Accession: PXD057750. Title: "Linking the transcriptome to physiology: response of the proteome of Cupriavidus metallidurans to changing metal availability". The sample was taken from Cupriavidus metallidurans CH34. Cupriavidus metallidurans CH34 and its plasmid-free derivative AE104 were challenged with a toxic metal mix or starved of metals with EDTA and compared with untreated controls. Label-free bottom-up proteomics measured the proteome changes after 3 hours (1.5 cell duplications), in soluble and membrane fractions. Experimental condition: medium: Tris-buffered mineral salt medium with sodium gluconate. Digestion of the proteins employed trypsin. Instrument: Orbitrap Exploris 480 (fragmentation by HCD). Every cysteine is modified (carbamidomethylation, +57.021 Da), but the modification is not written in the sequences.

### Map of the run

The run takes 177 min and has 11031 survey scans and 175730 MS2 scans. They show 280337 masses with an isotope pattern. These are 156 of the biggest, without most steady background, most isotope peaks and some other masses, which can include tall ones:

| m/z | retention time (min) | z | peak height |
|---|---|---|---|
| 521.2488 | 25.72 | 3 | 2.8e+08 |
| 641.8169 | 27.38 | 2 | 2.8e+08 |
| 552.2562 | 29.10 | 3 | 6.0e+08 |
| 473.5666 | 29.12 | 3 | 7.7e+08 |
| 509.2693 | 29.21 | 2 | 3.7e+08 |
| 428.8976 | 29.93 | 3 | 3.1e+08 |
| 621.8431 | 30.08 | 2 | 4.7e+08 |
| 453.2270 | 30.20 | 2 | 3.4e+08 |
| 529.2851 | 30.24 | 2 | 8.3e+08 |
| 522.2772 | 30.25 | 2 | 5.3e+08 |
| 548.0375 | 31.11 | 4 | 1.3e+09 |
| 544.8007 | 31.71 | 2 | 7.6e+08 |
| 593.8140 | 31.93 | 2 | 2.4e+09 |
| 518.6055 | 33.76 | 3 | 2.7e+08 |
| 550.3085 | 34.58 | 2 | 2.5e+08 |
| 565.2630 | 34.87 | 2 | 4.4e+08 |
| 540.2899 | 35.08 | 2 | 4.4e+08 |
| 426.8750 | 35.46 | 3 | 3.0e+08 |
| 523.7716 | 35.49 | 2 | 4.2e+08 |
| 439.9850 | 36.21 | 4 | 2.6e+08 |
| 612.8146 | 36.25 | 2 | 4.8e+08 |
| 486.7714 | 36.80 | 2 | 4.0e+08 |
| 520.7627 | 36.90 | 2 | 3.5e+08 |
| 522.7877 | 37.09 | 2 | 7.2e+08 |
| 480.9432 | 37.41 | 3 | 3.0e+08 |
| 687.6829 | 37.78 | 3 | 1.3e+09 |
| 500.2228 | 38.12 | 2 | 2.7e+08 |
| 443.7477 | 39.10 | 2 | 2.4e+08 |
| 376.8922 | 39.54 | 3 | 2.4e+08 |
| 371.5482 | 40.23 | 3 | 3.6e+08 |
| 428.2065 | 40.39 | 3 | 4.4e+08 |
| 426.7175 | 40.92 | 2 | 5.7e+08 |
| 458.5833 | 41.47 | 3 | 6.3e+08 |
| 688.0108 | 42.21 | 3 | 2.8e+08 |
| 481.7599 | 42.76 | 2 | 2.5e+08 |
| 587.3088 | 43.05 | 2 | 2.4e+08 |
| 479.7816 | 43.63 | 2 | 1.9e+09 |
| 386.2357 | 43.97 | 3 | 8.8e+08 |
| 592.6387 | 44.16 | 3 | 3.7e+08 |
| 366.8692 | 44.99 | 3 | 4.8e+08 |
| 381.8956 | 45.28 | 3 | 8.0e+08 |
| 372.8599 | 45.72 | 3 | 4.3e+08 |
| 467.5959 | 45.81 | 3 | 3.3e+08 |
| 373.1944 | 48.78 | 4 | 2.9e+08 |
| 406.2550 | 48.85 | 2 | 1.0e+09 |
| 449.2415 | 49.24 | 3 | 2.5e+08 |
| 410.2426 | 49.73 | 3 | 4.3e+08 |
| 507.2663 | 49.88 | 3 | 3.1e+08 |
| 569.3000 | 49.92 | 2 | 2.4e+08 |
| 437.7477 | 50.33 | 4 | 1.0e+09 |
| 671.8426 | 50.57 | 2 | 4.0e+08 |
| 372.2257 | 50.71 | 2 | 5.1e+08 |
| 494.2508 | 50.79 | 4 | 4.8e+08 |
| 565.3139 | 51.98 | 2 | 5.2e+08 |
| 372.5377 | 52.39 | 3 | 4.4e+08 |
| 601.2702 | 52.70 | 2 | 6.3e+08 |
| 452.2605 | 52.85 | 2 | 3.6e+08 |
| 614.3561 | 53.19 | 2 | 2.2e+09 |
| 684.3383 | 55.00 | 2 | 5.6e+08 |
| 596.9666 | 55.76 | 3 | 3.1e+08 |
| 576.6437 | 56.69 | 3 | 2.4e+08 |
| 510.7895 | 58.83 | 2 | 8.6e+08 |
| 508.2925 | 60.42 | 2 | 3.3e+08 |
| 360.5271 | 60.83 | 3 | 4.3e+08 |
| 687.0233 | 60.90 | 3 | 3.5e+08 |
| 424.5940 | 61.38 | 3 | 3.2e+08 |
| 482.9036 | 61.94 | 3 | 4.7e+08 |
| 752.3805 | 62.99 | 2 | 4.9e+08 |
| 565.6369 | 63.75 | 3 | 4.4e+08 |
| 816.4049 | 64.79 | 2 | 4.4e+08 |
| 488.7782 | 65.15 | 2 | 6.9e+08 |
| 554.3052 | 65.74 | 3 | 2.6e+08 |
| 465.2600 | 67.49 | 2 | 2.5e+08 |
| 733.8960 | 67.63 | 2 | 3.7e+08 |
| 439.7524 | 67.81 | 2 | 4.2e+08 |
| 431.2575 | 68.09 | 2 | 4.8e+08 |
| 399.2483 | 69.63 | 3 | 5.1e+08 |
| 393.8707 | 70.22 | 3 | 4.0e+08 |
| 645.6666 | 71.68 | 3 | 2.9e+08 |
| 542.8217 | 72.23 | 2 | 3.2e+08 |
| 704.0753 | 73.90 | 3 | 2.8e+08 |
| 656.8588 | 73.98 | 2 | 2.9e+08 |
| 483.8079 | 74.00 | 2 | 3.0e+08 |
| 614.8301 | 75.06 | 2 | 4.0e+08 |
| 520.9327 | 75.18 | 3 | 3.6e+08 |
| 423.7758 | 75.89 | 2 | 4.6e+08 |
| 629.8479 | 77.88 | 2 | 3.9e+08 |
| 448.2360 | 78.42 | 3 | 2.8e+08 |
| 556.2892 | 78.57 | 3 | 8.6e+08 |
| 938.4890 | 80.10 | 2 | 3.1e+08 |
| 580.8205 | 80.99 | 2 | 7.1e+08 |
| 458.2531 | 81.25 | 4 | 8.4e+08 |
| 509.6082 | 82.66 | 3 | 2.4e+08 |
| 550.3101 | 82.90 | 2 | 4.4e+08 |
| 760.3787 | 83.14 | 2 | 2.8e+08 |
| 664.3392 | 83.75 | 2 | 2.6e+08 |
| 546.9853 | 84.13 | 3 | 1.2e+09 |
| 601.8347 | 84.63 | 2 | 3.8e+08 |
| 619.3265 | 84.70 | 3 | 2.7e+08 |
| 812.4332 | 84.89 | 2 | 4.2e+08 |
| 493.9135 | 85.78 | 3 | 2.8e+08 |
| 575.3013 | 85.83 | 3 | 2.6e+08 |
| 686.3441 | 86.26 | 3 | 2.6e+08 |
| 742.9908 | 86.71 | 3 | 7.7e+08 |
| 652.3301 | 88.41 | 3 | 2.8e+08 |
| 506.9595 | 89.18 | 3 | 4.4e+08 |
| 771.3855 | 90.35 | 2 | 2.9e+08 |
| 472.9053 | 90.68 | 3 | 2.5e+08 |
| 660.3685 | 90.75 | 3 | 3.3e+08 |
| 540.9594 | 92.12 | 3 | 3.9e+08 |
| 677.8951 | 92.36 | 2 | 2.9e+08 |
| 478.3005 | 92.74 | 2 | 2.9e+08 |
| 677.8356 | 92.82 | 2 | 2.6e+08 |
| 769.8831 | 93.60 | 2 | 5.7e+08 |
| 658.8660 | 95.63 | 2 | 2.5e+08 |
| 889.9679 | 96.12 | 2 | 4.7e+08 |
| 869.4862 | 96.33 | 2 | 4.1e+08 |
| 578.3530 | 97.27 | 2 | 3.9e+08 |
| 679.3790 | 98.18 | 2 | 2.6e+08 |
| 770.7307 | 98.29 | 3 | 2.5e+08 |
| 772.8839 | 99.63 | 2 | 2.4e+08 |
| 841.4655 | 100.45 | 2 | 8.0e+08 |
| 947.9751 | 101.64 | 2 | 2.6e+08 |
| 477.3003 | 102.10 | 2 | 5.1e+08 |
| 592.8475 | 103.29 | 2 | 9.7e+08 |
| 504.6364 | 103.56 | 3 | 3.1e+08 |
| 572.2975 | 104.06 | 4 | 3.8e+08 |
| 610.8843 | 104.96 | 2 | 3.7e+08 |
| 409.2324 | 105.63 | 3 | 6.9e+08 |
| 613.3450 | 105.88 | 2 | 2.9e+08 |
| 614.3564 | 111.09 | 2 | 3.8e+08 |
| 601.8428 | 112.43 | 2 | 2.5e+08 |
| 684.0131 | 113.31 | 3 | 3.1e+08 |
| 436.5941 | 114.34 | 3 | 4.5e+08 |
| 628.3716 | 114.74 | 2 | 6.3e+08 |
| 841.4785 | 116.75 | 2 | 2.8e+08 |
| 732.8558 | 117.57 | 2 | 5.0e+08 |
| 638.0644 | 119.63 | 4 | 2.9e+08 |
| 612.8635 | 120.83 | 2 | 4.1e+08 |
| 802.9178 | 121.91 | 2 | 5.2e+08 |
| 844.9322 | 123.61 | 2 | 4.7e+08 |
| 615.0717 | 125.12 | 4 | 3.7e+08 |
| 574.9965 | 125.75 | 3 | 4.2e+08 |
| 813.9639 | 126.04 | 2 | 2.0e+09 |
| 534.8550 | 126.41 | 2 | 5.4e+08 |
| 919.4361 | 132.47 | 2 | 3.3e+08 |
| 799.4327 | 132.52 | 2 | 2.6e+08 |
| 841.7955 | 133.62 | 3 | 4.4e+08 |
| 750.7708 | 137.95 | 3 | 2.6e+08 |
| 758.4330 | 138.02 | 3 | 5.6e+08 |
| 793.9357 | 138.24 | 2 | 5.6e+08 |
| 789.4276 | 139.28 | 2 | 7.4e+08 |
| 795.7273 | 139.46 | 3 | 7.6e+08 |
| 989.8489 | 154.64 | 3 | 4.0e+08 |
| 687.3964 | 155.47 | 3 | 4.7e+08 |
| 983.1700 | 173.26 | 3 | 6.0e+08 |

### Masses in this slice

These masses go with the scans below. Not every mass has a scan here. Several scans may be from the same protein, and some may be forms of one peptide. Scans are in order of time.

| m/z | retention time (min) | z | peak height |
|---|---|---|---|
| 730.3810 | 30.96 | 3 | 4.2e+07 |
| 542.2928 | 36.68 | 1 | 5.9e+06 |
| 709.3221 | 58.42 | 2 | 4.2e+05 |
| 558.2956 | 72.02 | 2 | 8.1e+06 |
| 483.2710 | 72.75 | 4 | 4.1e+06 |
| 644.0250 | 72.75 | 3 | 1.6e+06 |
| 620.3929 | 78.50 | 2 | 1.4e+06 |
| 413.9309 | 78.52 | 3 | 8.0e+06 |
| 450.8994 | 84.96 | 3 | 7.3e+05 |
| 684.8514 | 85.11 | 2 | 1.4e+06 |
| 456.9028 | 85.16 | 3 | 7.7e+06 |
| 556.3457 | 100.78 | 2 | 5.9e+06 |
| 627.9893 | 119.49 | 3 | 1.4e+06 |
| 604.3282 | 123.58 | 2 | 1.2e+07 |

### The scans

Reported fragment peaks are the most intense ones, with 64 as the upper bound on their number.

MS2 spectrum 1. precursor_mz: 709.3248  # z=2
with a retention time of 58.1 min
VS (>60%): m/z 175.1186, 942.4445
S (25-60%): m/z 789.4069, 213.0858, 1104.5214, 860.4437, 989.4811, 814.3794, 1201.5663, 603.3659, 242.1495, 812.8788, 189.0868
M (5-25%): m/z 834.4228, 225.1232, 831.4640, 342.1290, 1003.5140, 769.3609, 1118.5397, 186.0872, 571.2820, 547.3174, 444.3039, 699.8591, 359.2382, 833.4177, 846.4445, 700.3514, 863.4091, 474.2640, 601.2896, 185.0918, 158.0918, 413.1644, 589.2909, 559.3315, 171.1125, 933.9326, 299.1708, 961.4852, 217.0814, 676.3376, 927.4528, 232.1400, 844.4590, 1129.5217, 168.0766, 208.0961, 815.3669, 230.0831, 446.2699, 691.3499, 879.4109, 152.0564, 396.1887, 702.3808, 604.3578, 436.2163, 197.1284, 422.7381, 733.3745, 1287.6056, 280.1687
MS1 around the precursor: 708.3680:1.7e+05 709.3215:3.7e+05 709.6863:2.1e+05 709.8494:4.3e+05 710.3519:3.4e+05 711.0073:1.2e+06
Proposed peptides:
#1 SEPDEASIDDLAR [confident]
Peak annotations:
158.0918,y1-17
175.1186,y1
189.0868,a2
217.0814,b2
342.1290,int(EPD)
359.2382,y3
413.1644,int(PDEA)
474.2640,y4
571.2820,y5-18
589.2909,y5
601.2896,y11^2
702.3808,y6
789.4069,y7
860.4437,y8
989.4811,y9
1104.5214,y10
1201.5663,y11
Probably co-isolated: IGREDQDLMALR (2+), giving b2 171.1125, y5 603.3659, y7 846.4445, b8 927.4528, b10 1129.5217

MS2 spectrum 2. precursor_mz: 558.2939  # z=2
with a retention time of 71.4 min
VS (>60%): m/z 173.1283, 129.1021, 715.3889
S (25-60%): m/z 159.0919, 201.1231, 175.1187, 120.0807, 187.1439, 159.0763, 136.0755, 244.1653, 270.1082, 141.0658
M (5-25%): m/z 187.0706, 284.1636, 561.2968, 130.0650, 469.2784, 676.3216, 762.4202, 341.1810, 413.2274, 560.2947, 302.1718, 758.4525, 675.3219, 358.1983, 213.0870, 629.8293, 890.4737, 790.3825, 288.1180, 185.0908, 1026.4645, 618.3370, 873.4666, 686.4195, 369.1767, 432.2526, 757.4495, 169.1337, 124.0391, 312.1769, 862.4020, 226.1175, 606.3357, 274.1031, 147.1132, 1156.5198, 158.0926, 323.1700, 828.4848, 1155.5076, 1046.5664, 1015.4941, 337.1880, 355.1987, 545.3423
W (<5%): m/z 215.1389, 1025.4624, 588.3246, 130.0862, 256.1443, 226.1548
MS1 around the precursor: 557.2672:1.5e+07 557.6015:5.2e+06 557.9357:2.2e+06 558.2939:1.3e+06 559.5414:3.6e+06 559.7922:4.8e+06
Proposed peptides:
#1 EGTLPWTGVR [confident]
Peak annotations:
158.0926,y1-17
159.0763,a2
159.0919,imm W
175.1187,y1
187.0706,b2
270.1082,b3-18
288.1180,b3
358.1983,y6^2
432.2526,y4
618.3370,y5
715.3889,y6
828.4848,y7

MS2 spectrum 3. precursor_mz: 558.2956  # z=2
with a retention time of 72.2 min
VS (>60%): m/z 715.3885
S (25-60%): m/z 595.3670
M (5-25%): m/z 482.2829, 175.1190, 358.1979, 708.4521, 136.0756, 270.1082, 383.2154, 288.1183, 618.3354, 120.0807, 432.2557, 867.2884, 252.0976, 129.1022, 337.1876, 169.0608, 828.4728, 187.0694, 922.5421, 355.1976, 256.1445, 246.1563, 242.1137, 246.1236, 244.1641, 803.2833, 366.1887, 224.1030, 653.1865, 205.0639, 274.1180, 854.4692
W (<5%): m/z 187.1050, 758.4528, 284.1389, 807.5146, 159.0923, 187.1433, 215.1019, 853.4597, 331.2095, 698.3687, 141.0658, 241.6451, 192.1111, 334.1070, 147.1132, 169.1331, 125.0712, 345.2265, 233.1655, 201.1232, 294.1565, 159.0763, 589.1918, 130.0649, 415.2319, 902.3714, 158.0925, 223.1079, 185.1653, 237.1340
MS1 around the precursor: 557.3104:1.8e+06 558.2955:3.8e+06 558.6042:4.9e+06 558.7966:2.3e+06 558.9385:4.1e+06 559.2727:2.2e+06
Same precursor as scan 2. The peaks in common include that scan's b2, b3, y1, y4, y5, y6, y6^2 and y7.
Proposed peptides:
#1 EGTLPWTGVR [confident]
Peak annotations:
158.0925,y1-17
159.0763,a2
159.0923,imm W
169.0608,b2-18
175.1190,y1
187.0694,b2
256.1445,int(PW-28)
270.1082,b3-18
284.1389,int(PW)
288.1183,b3
331.2095,y3
358.1979,y6^2
415.2319,y4-17
432.2557,y4
618.3354,y5
698.3687,y6-17
715.3885,y6
828.4728,y7

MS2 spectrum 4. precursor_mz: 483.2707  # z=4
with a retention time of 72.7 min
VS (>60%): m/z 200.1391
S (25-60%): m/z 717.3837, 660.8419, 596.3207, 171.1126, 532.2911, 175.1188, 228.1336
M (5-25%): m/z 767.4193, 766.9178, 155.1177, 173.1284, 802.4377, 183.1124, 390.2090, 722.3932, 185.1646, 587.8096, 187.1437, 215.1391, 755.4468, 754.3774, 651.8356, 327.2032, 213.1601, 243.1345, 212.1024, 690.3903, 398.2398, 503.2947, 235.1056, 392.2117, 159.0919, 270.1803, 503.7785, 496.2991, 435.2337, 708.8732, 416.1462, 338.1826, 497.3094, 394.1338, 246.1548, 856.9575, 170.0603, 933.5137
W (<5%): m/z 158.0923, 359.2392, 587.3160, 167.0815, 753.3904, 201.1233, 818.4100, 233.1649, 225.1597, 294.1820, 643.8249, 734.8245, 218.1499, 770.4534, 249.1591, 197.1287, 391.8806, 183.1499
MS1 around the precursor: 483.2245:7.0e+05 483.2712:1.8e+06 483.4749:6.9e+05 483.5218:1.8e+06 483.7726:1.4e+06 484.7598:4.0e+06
Proposed peptides:
#1 NIVAVLEQGGARPEHIAR [confident]
Peak annotations:
158.0923,y1-17
171.1126,int(VA)
175.1188,y1
185.1646,int(IV-28)
200.1391,a2
213.1601,int(IV)
215.1391,int(LE-28)
228.1336,b2
243.1345,int(LE)
246.1548,y2
270.1803,int(VAV)
327.2032,b3
359.2392,y3
398.2398,b4
496.2991,y4
497.3094,b5
503.7785,y9^2
532.2911,y10^2
587.3160,y11-18^2
587.8096,y11-17^2
596.3207,y11^2
651.8356,y12-18^2
660.8419,y12^2
717.3837,y13^2
722.3932,y6
766.9178,y14^2
767.4193,y14^2 iso1
802.4377,y15^2

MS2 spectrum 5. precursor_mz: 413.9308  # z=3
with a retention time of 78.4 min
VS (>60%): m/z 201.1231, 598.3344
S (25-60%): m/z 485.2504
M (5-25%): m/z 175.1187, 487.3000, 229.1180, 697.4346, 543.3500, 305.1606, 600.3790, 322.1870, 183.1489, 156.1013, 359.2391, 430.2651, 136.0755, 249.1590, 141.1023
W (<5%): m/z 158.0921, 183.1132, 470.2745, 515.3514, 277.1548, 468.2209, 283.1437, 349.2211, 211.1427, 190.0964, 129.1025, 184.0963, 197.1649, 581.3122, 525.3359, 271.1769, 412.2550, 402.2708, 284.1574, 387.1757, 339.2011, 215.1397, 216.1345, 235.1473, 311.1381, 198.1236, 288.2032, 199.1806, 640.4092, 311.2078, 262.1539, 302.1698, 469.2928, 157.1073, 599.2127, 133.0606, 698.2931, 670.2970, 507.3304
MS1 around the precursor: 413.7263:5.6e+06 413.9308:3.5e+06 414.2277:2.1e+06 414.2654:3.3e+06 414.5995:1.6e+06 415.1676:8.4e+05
Proposed peptides:
#1 KSTLIPLQALR [confident]
Peak annotations:
157.1073,y1-18
158.0921,y1-17
175.1187,y1
198.1236,b2-18
216.1345,b2
271.1769,y2-17
288.2032,y2
302.1698,int(STL)
339.2011,int(PLQ)
349.2211,y6^2
359.2391,y3
402.2708,a4
412.2550,b4-18
430.2651,b4
470.2745,y4-17
487.3000,y4
515.3514,a5
525.3359,b5-18
543.3500,b5
600.3790,y5
640.4092,b6
697.4346,y6

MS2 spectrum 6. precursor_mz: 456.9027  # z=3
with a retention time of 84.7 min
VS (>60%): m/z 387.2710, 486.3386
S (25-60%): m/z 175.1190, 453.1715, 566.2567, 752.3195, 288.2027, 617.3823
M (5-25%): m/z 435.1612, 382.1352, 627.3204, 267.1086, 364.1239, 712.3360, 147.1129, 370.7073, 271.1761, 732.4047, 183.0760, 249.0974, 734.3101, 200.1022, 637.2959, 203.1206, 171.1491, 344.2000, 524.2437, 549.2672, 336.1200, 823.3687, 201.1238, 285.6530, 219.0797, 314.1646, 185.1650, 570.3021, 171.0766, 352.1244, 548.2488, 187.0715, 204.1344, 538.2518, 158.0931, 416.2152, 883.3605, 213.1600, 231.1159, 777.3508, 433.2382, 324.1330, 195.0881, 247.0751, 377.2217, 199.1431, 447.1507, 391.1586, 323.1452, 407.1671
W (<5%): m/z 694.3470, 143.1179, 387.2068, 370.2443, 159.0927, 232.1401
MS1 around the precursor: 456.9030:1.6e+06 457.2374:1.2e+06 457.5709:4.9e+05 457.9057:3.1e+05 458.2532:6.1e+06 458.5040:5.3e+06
Proposed peptides:
#1 EHDALADMVVLR [confident]
Peak annotations:
158.0931,y1-17
171.1491,int(VV-28)
175.1190,y1
185.1650,int(VL-28)
187.0715,int(DA)
199.1431,int(VV)
203.1206,int(MV-28)
213.1600,int(VL)
219.0797,int(DM-28)
231.1159,int(MV)
247.0751,int(DM)
249.0974,b2-18
267.1086,b2
271.1761,y2-17
288.2027,y2
364.1239,b3-18
370.2443,y3-17
382.1352,b3
387.2710,y3
435.1612,b4-18
453.1715,b4
486.3386,y4
548.2488,b5-18
566.2567,b5
617.3823,y5
637.2959,b6
732.4047,y6
734.3101,b7-18
752.3195,b7
883.3605,b8

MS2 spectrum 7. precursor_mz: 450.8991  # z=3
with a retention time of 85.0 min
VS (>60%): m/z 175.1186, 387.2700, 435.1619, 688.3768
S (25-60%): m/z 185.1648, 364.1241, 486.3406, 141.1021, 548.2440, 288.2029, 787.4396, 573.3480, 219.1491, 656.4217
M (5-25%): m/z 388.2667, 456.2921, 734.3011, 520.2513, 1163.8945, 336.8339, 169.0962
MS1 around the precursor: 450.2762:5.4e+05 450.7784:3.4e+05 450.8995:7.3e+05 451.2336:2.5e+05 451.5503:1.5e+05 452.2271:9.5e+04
Compared with scan 6, this peptide measures about 18.01 Da lighter. The peaks in common include scan 6's y1, y2, y3 and y4. Shifted by that mass: that scan's b3 to 364.1241, b4 to 435.1619, b5 to 548.2440, b7 to 734.3011.
Proposed peptides:
#1 [Glu->pyro-Glu]-EHDALADMVVLR [leaning]
Peak annotations:
175.1186,y1
288.2029,y2
364.1241,b3
387.2700,y3
435.1619,b4
486.3406,y4
520.2513,a5
548.2440,b5
734.3011,b7

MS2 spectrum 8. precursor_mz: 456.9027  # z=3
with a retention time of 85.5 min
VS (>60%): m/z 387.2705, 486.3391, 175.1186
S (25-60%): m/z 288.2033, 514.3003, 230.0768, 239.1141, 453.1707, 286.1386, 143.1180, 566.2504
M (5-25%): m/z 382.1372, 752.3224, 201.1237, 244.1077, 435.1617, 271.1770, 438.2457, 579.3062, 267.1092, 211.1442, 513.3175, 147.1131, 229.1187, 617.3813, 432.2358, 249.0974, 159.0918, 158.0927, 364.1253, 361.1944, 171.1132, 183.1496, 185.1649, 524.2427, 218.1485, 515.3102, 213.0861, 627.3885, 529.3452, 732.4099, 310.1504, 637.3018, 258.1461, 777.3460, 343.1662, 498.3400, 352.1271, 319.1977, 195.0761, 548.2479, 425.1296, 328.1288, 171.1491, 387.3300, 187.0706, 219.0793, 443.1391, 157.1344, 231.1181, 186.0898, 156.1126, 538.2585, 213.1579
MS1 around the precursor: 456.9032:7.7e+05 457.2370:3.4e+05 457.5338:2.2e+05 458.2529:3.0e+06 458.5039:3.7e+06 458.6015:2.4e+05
The same precursor as scan 6. Recurring here: that scan's b6, b7, y1, y2, y3, y4, y5 and y6.
Proposed peptides:
#1 EHDALADMVVLR [confident]
Peak annotations:
158.0927,y1-17
175.1186,y1
185.1649,int(VL-28)
187.0706,int(DA)
213.1579,int(VL)
231.1181,int(MV)
239.1141,a2
249.0974,b2-18
267.1092,b2
271.1770,y2-17
288.2033,y2
310.1504,b6-18^2
364.1253,b3-18
382.1372,b3
387.2705,y3
435.1617,b4-18
453.1707,b4
486.3391,y4
538.2585,a5
548.2479,b5-18
566.2504,b5
617.3813,y5
637.3018,b6
732.4099,y6
752.3224,b7

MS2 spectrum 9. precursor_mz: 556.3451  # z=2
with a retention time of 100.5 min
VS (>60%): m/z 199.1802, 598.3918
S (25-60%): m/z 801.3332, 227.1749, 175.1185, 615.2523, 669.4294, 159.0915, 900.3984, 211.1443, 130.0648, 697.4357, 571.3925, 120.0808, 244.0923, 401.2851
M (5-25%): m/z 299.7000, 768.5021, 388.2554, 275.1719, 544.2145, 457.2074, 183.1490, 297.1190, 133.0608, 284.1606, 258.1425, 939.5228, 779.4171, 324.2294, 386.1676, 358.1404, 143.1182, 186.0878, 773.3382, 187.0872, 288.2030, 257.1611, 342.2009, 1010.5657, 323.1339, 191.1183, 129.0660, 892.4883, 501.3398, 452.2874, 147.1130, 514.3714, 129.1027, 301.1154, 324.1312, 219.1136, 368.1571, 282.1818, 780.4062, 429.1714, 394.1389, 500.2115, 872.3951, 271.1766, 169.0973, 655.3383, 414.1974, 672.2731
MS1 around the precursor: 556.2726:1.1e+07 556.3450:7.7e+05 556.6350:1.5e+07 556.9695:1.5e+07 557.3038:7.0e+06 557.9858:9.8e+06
Relative to scan 5, the neutral mass is about 128.09 Da lighter. The peaks in common include scan 5's y1, y2 and y6.
Proposed peptides:
#1 STLIPLQALR [fairly confident]
Peak annotations:
175.1185,y1
271.1766,y2-17
284.1606,b3-18
288.2030,y2
697.4357,y6

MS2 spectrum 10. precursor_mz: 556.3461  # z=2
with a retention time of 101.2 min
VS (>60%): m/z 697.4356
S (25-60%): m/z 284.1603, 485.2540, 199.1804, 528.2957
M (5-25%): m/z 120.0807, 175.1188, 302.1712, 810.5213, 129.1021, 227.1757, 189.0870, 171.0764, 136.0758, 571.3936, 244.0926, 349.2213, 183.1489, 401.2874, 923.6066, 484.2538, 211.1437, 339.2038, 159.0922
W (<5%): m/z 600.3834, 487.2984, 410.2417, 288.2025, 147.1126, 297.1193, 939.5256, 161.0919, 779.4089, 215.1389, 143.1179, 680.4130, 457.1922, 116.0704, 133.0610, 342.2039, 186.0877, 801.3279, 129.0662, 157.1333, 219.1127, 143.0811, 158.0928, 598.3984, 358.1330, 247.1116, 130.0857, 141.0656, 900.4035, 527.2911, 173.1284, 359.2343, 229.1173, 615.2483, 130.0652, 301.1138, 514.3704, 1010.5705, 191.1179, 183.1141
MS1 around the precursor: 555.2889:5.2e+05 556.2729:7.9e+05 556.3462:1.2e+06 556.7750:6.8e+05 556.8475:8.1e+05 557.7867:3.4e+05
Same precursor as scan 9. Recurring here: that scan's y1, y2 and y6.
Proposed peptides:
#1 STLIPLQALR [confident]
Peak annotations:
158.0928,y1-17
161.0919,a2
171.0764,b2-18
175.1188,y1
183.1489,int(IP-28)
189.0870,b2
199.1804,int(LI-28)
211.1437,int(IP)
215.1389,int(TL)
227.1757,int(LI)
284.1603,b3-18
288.2025,y2
302.1712,b3
339.2038,int(PLQ)
349.2213,y6^2
410.2417,int(PLQA)
487.2984,y4
600.3834,y5
680.4130,y6-17
697.4356,y6
810.5213,y7
923.6066,y8

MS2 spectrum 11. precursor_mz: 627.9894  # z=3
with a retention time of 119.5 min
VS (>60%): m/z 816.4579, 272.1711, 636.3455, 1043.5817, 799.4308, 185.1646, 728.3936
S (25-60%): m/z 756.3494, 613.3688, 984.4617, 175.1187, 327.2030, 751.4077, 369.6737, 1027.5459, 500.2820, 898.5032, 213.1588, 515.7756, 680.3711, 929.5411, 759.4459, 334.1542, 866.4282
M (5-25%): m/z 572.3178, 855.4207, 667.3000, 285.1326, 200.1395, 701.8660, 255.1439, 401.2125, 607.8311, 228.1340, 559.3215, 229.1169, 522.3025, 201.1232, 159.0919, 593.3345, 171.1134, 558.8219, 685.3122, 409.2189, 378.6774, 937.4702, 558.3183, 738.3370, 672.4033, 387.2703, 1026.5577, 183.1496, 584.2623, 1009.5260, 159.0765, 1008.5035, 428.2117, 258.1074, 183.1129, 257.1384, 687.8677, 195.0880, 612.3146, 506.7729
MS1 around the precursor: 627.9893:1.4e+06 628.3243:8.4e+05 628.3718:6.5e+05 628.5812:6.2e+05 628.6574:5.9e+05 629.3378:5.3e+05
Proposed peptides:
#1 HFPAMTAVEVADLVEPR [confident]
Peak annotations:
171.1134,int(AV)
175.1187,y1
201.1232,int(VE-28)
229.1169,int(VE)
255.1439,y2-17
257.1384,a2
272.1711,y2
285.1326,b2
334.1542,b6-18^2
369.6737,b7-18^2
378.6774,b7^2
401.2125,y3
428.2117,b8^2
500.2820,y4
584.2623,b5
613.3688,y5
667.3000,b6-18
685.3122,b6
728.3936,y6
738.3370,b7-18
756.3494,b7
799.4308,y7
855.4207,b8
898.5032,y8
984.4617,b9
1009.5260,y9-18
1027.5459,y9
Probably co-isolated: VINLGSLGDIVR (2+), giving b2 213.1588, b3 327.2030, y3 387.2703, y5 559.3215, y6 672.4033, y8 816.4579, y9 929.5411, y10 1043.5817

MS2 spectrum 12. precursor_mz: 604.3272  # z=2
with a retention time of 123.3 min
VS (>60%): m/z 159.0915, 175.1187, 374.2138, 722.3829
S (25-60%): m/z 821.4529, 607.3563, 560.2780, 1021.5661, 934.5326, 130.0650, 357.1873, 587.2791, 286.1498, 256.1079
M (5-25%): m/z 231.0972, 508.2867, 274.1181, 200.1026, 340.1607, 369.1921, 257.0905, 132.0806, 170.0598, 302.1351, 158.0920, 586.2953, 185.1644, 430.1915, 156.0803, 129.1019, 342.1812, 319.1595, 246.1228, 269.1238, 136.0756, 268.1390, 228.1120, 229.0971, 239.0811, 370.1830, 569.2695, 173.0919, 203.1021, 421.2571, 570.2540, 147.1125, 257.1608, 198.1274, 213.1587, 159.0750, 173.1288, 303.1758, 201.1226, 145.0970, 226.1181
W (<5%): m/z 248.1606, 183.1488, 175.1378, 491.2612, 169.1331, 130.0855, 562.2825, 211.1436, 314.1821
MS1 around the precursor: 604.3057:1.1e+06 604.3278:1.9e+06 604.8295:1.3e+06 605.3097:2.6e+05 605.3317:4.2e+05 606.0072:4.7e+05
Proposed peptides:
#1 WSLVDVSFVR [confident]
Peak annotations:
158.0920,y1-17
159.0915,imm W
173.1288,int(SL-28)
175.1187,y1
185.1644,int(LV-28)
201.1226,int(SL)
213.1587,int(LV)
246.1228,a2
256.1079,b2-18
257.1608,y2-17
274.1181,b2
302.1351,int(DVS)
369.1921,b3-18
421.2571,y3
491.2612,y4-17
508.2867,y4
607.3563,y5
722.3829,y6
821.4529,y7
934.5326,y8
1021.5661,y9

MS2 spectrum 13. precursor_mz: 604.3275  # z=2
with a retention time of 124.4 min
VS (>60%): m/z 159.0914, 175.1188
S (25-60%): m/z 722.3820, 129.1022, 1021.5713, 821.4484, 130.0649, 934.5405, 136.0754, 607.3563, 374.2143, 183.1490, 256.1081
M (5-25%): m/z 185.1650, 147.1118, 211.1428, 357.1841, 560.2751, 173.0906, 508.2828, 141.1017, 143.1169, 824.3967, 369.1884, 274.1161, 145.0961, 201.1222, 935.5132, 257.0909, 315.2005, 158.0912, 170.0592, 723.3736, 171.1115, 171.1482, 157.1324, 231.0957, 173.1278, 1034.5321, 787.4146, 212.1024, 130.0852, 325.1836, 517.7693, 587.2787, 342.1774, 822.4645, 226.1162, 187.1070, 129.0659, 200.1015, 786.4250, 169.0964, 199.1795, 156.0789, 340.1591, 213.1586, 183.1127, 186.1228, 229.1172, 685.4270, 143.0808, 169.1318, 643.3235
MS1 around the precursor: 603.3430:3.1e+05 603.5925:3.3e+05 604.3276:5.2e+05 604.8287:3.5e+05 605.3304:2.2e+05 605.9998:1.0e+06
Same precursor as scan 12. Shared peaks include scan 12's b2, y1, y4, y5, y6, y7, y8 and y9.
Proposed peptides:
#1 WSLVDVSFVR [confident]
Peak annotations:
158.0912,y1-17
159.0914,imm W
175.1188,y1
256.1081,b2-18
274.1161,b2
369.1884,b3-18
508.2828,y4
607.3563,y5
722.3820,y6
821.4484,y7
934.5405,y8
1021.5713,y9

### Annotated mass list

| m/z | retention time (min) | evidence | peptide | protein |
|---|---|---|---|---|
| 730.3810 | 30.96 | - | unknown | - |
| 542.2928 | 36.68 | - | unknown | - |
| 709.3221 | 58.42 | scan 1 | SEPDEASIDDLAR | EVE domain-containing protein (Q1LJL1) |
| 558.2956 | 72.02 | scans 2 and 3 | EGTLPWTGVR | EVE domain-containing protein (Q1LJL1) |
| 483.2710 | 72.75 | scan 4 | NIVAVLEQGGARPEHIAR | abmE |
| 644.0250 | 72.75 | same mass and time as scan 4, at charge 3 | NIVAVLEQGGARPEHIAR | abmE |
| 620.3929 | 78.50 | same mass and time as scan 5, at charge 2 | KSTLIPLQALR | EVE domain-containing protein (Q1LJL1) |
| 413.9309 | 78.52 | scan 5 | KSTLIPLQALR | EVE domain-containing protein (Q1LJL1) |
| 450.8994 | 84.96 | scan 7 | [Glu->pyro-Glu]-EHDALADMVVLR (uncertain) | EVE domain-containing protein (Q1LJL1), if the peptide is right |
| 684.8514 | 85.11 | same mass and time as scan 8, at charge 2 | EHDALADMVVLR | EVE domain-containing protein (Q1LJL1) |
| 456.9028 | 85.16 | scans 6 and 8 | EHDALADMVVLR | EVE domain-containing protein (Q1LJL1) |
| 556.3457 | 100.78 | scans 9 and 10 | STLIPLQALR | EVE domain-containing protein (Q1LJL1) |
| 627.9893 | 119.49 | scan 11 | HFPAMTAVEVADLVEPR | abmE |
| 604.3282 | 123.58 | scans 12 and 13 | WSLVDVSFVR | EVE domain-containing protein (Q1LJL1) |

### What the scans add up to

- Scans 1, 2, 3, 5, 6, 8, 9, 10, 12 and 13: 6 peptides of EVE domain-containing protein (Rmet_2792, Q1LJL1). These scans cover residues 16-38 and 103-135 of its 159 residues. Scan 7 may belong here too.
- Scans 4 and 11: 2 peptides of Translation initiation inhibitor, yjgH family (abmE, Q1LLA1). These scans cover residues 60-77 and 106-122 of its 137 residues.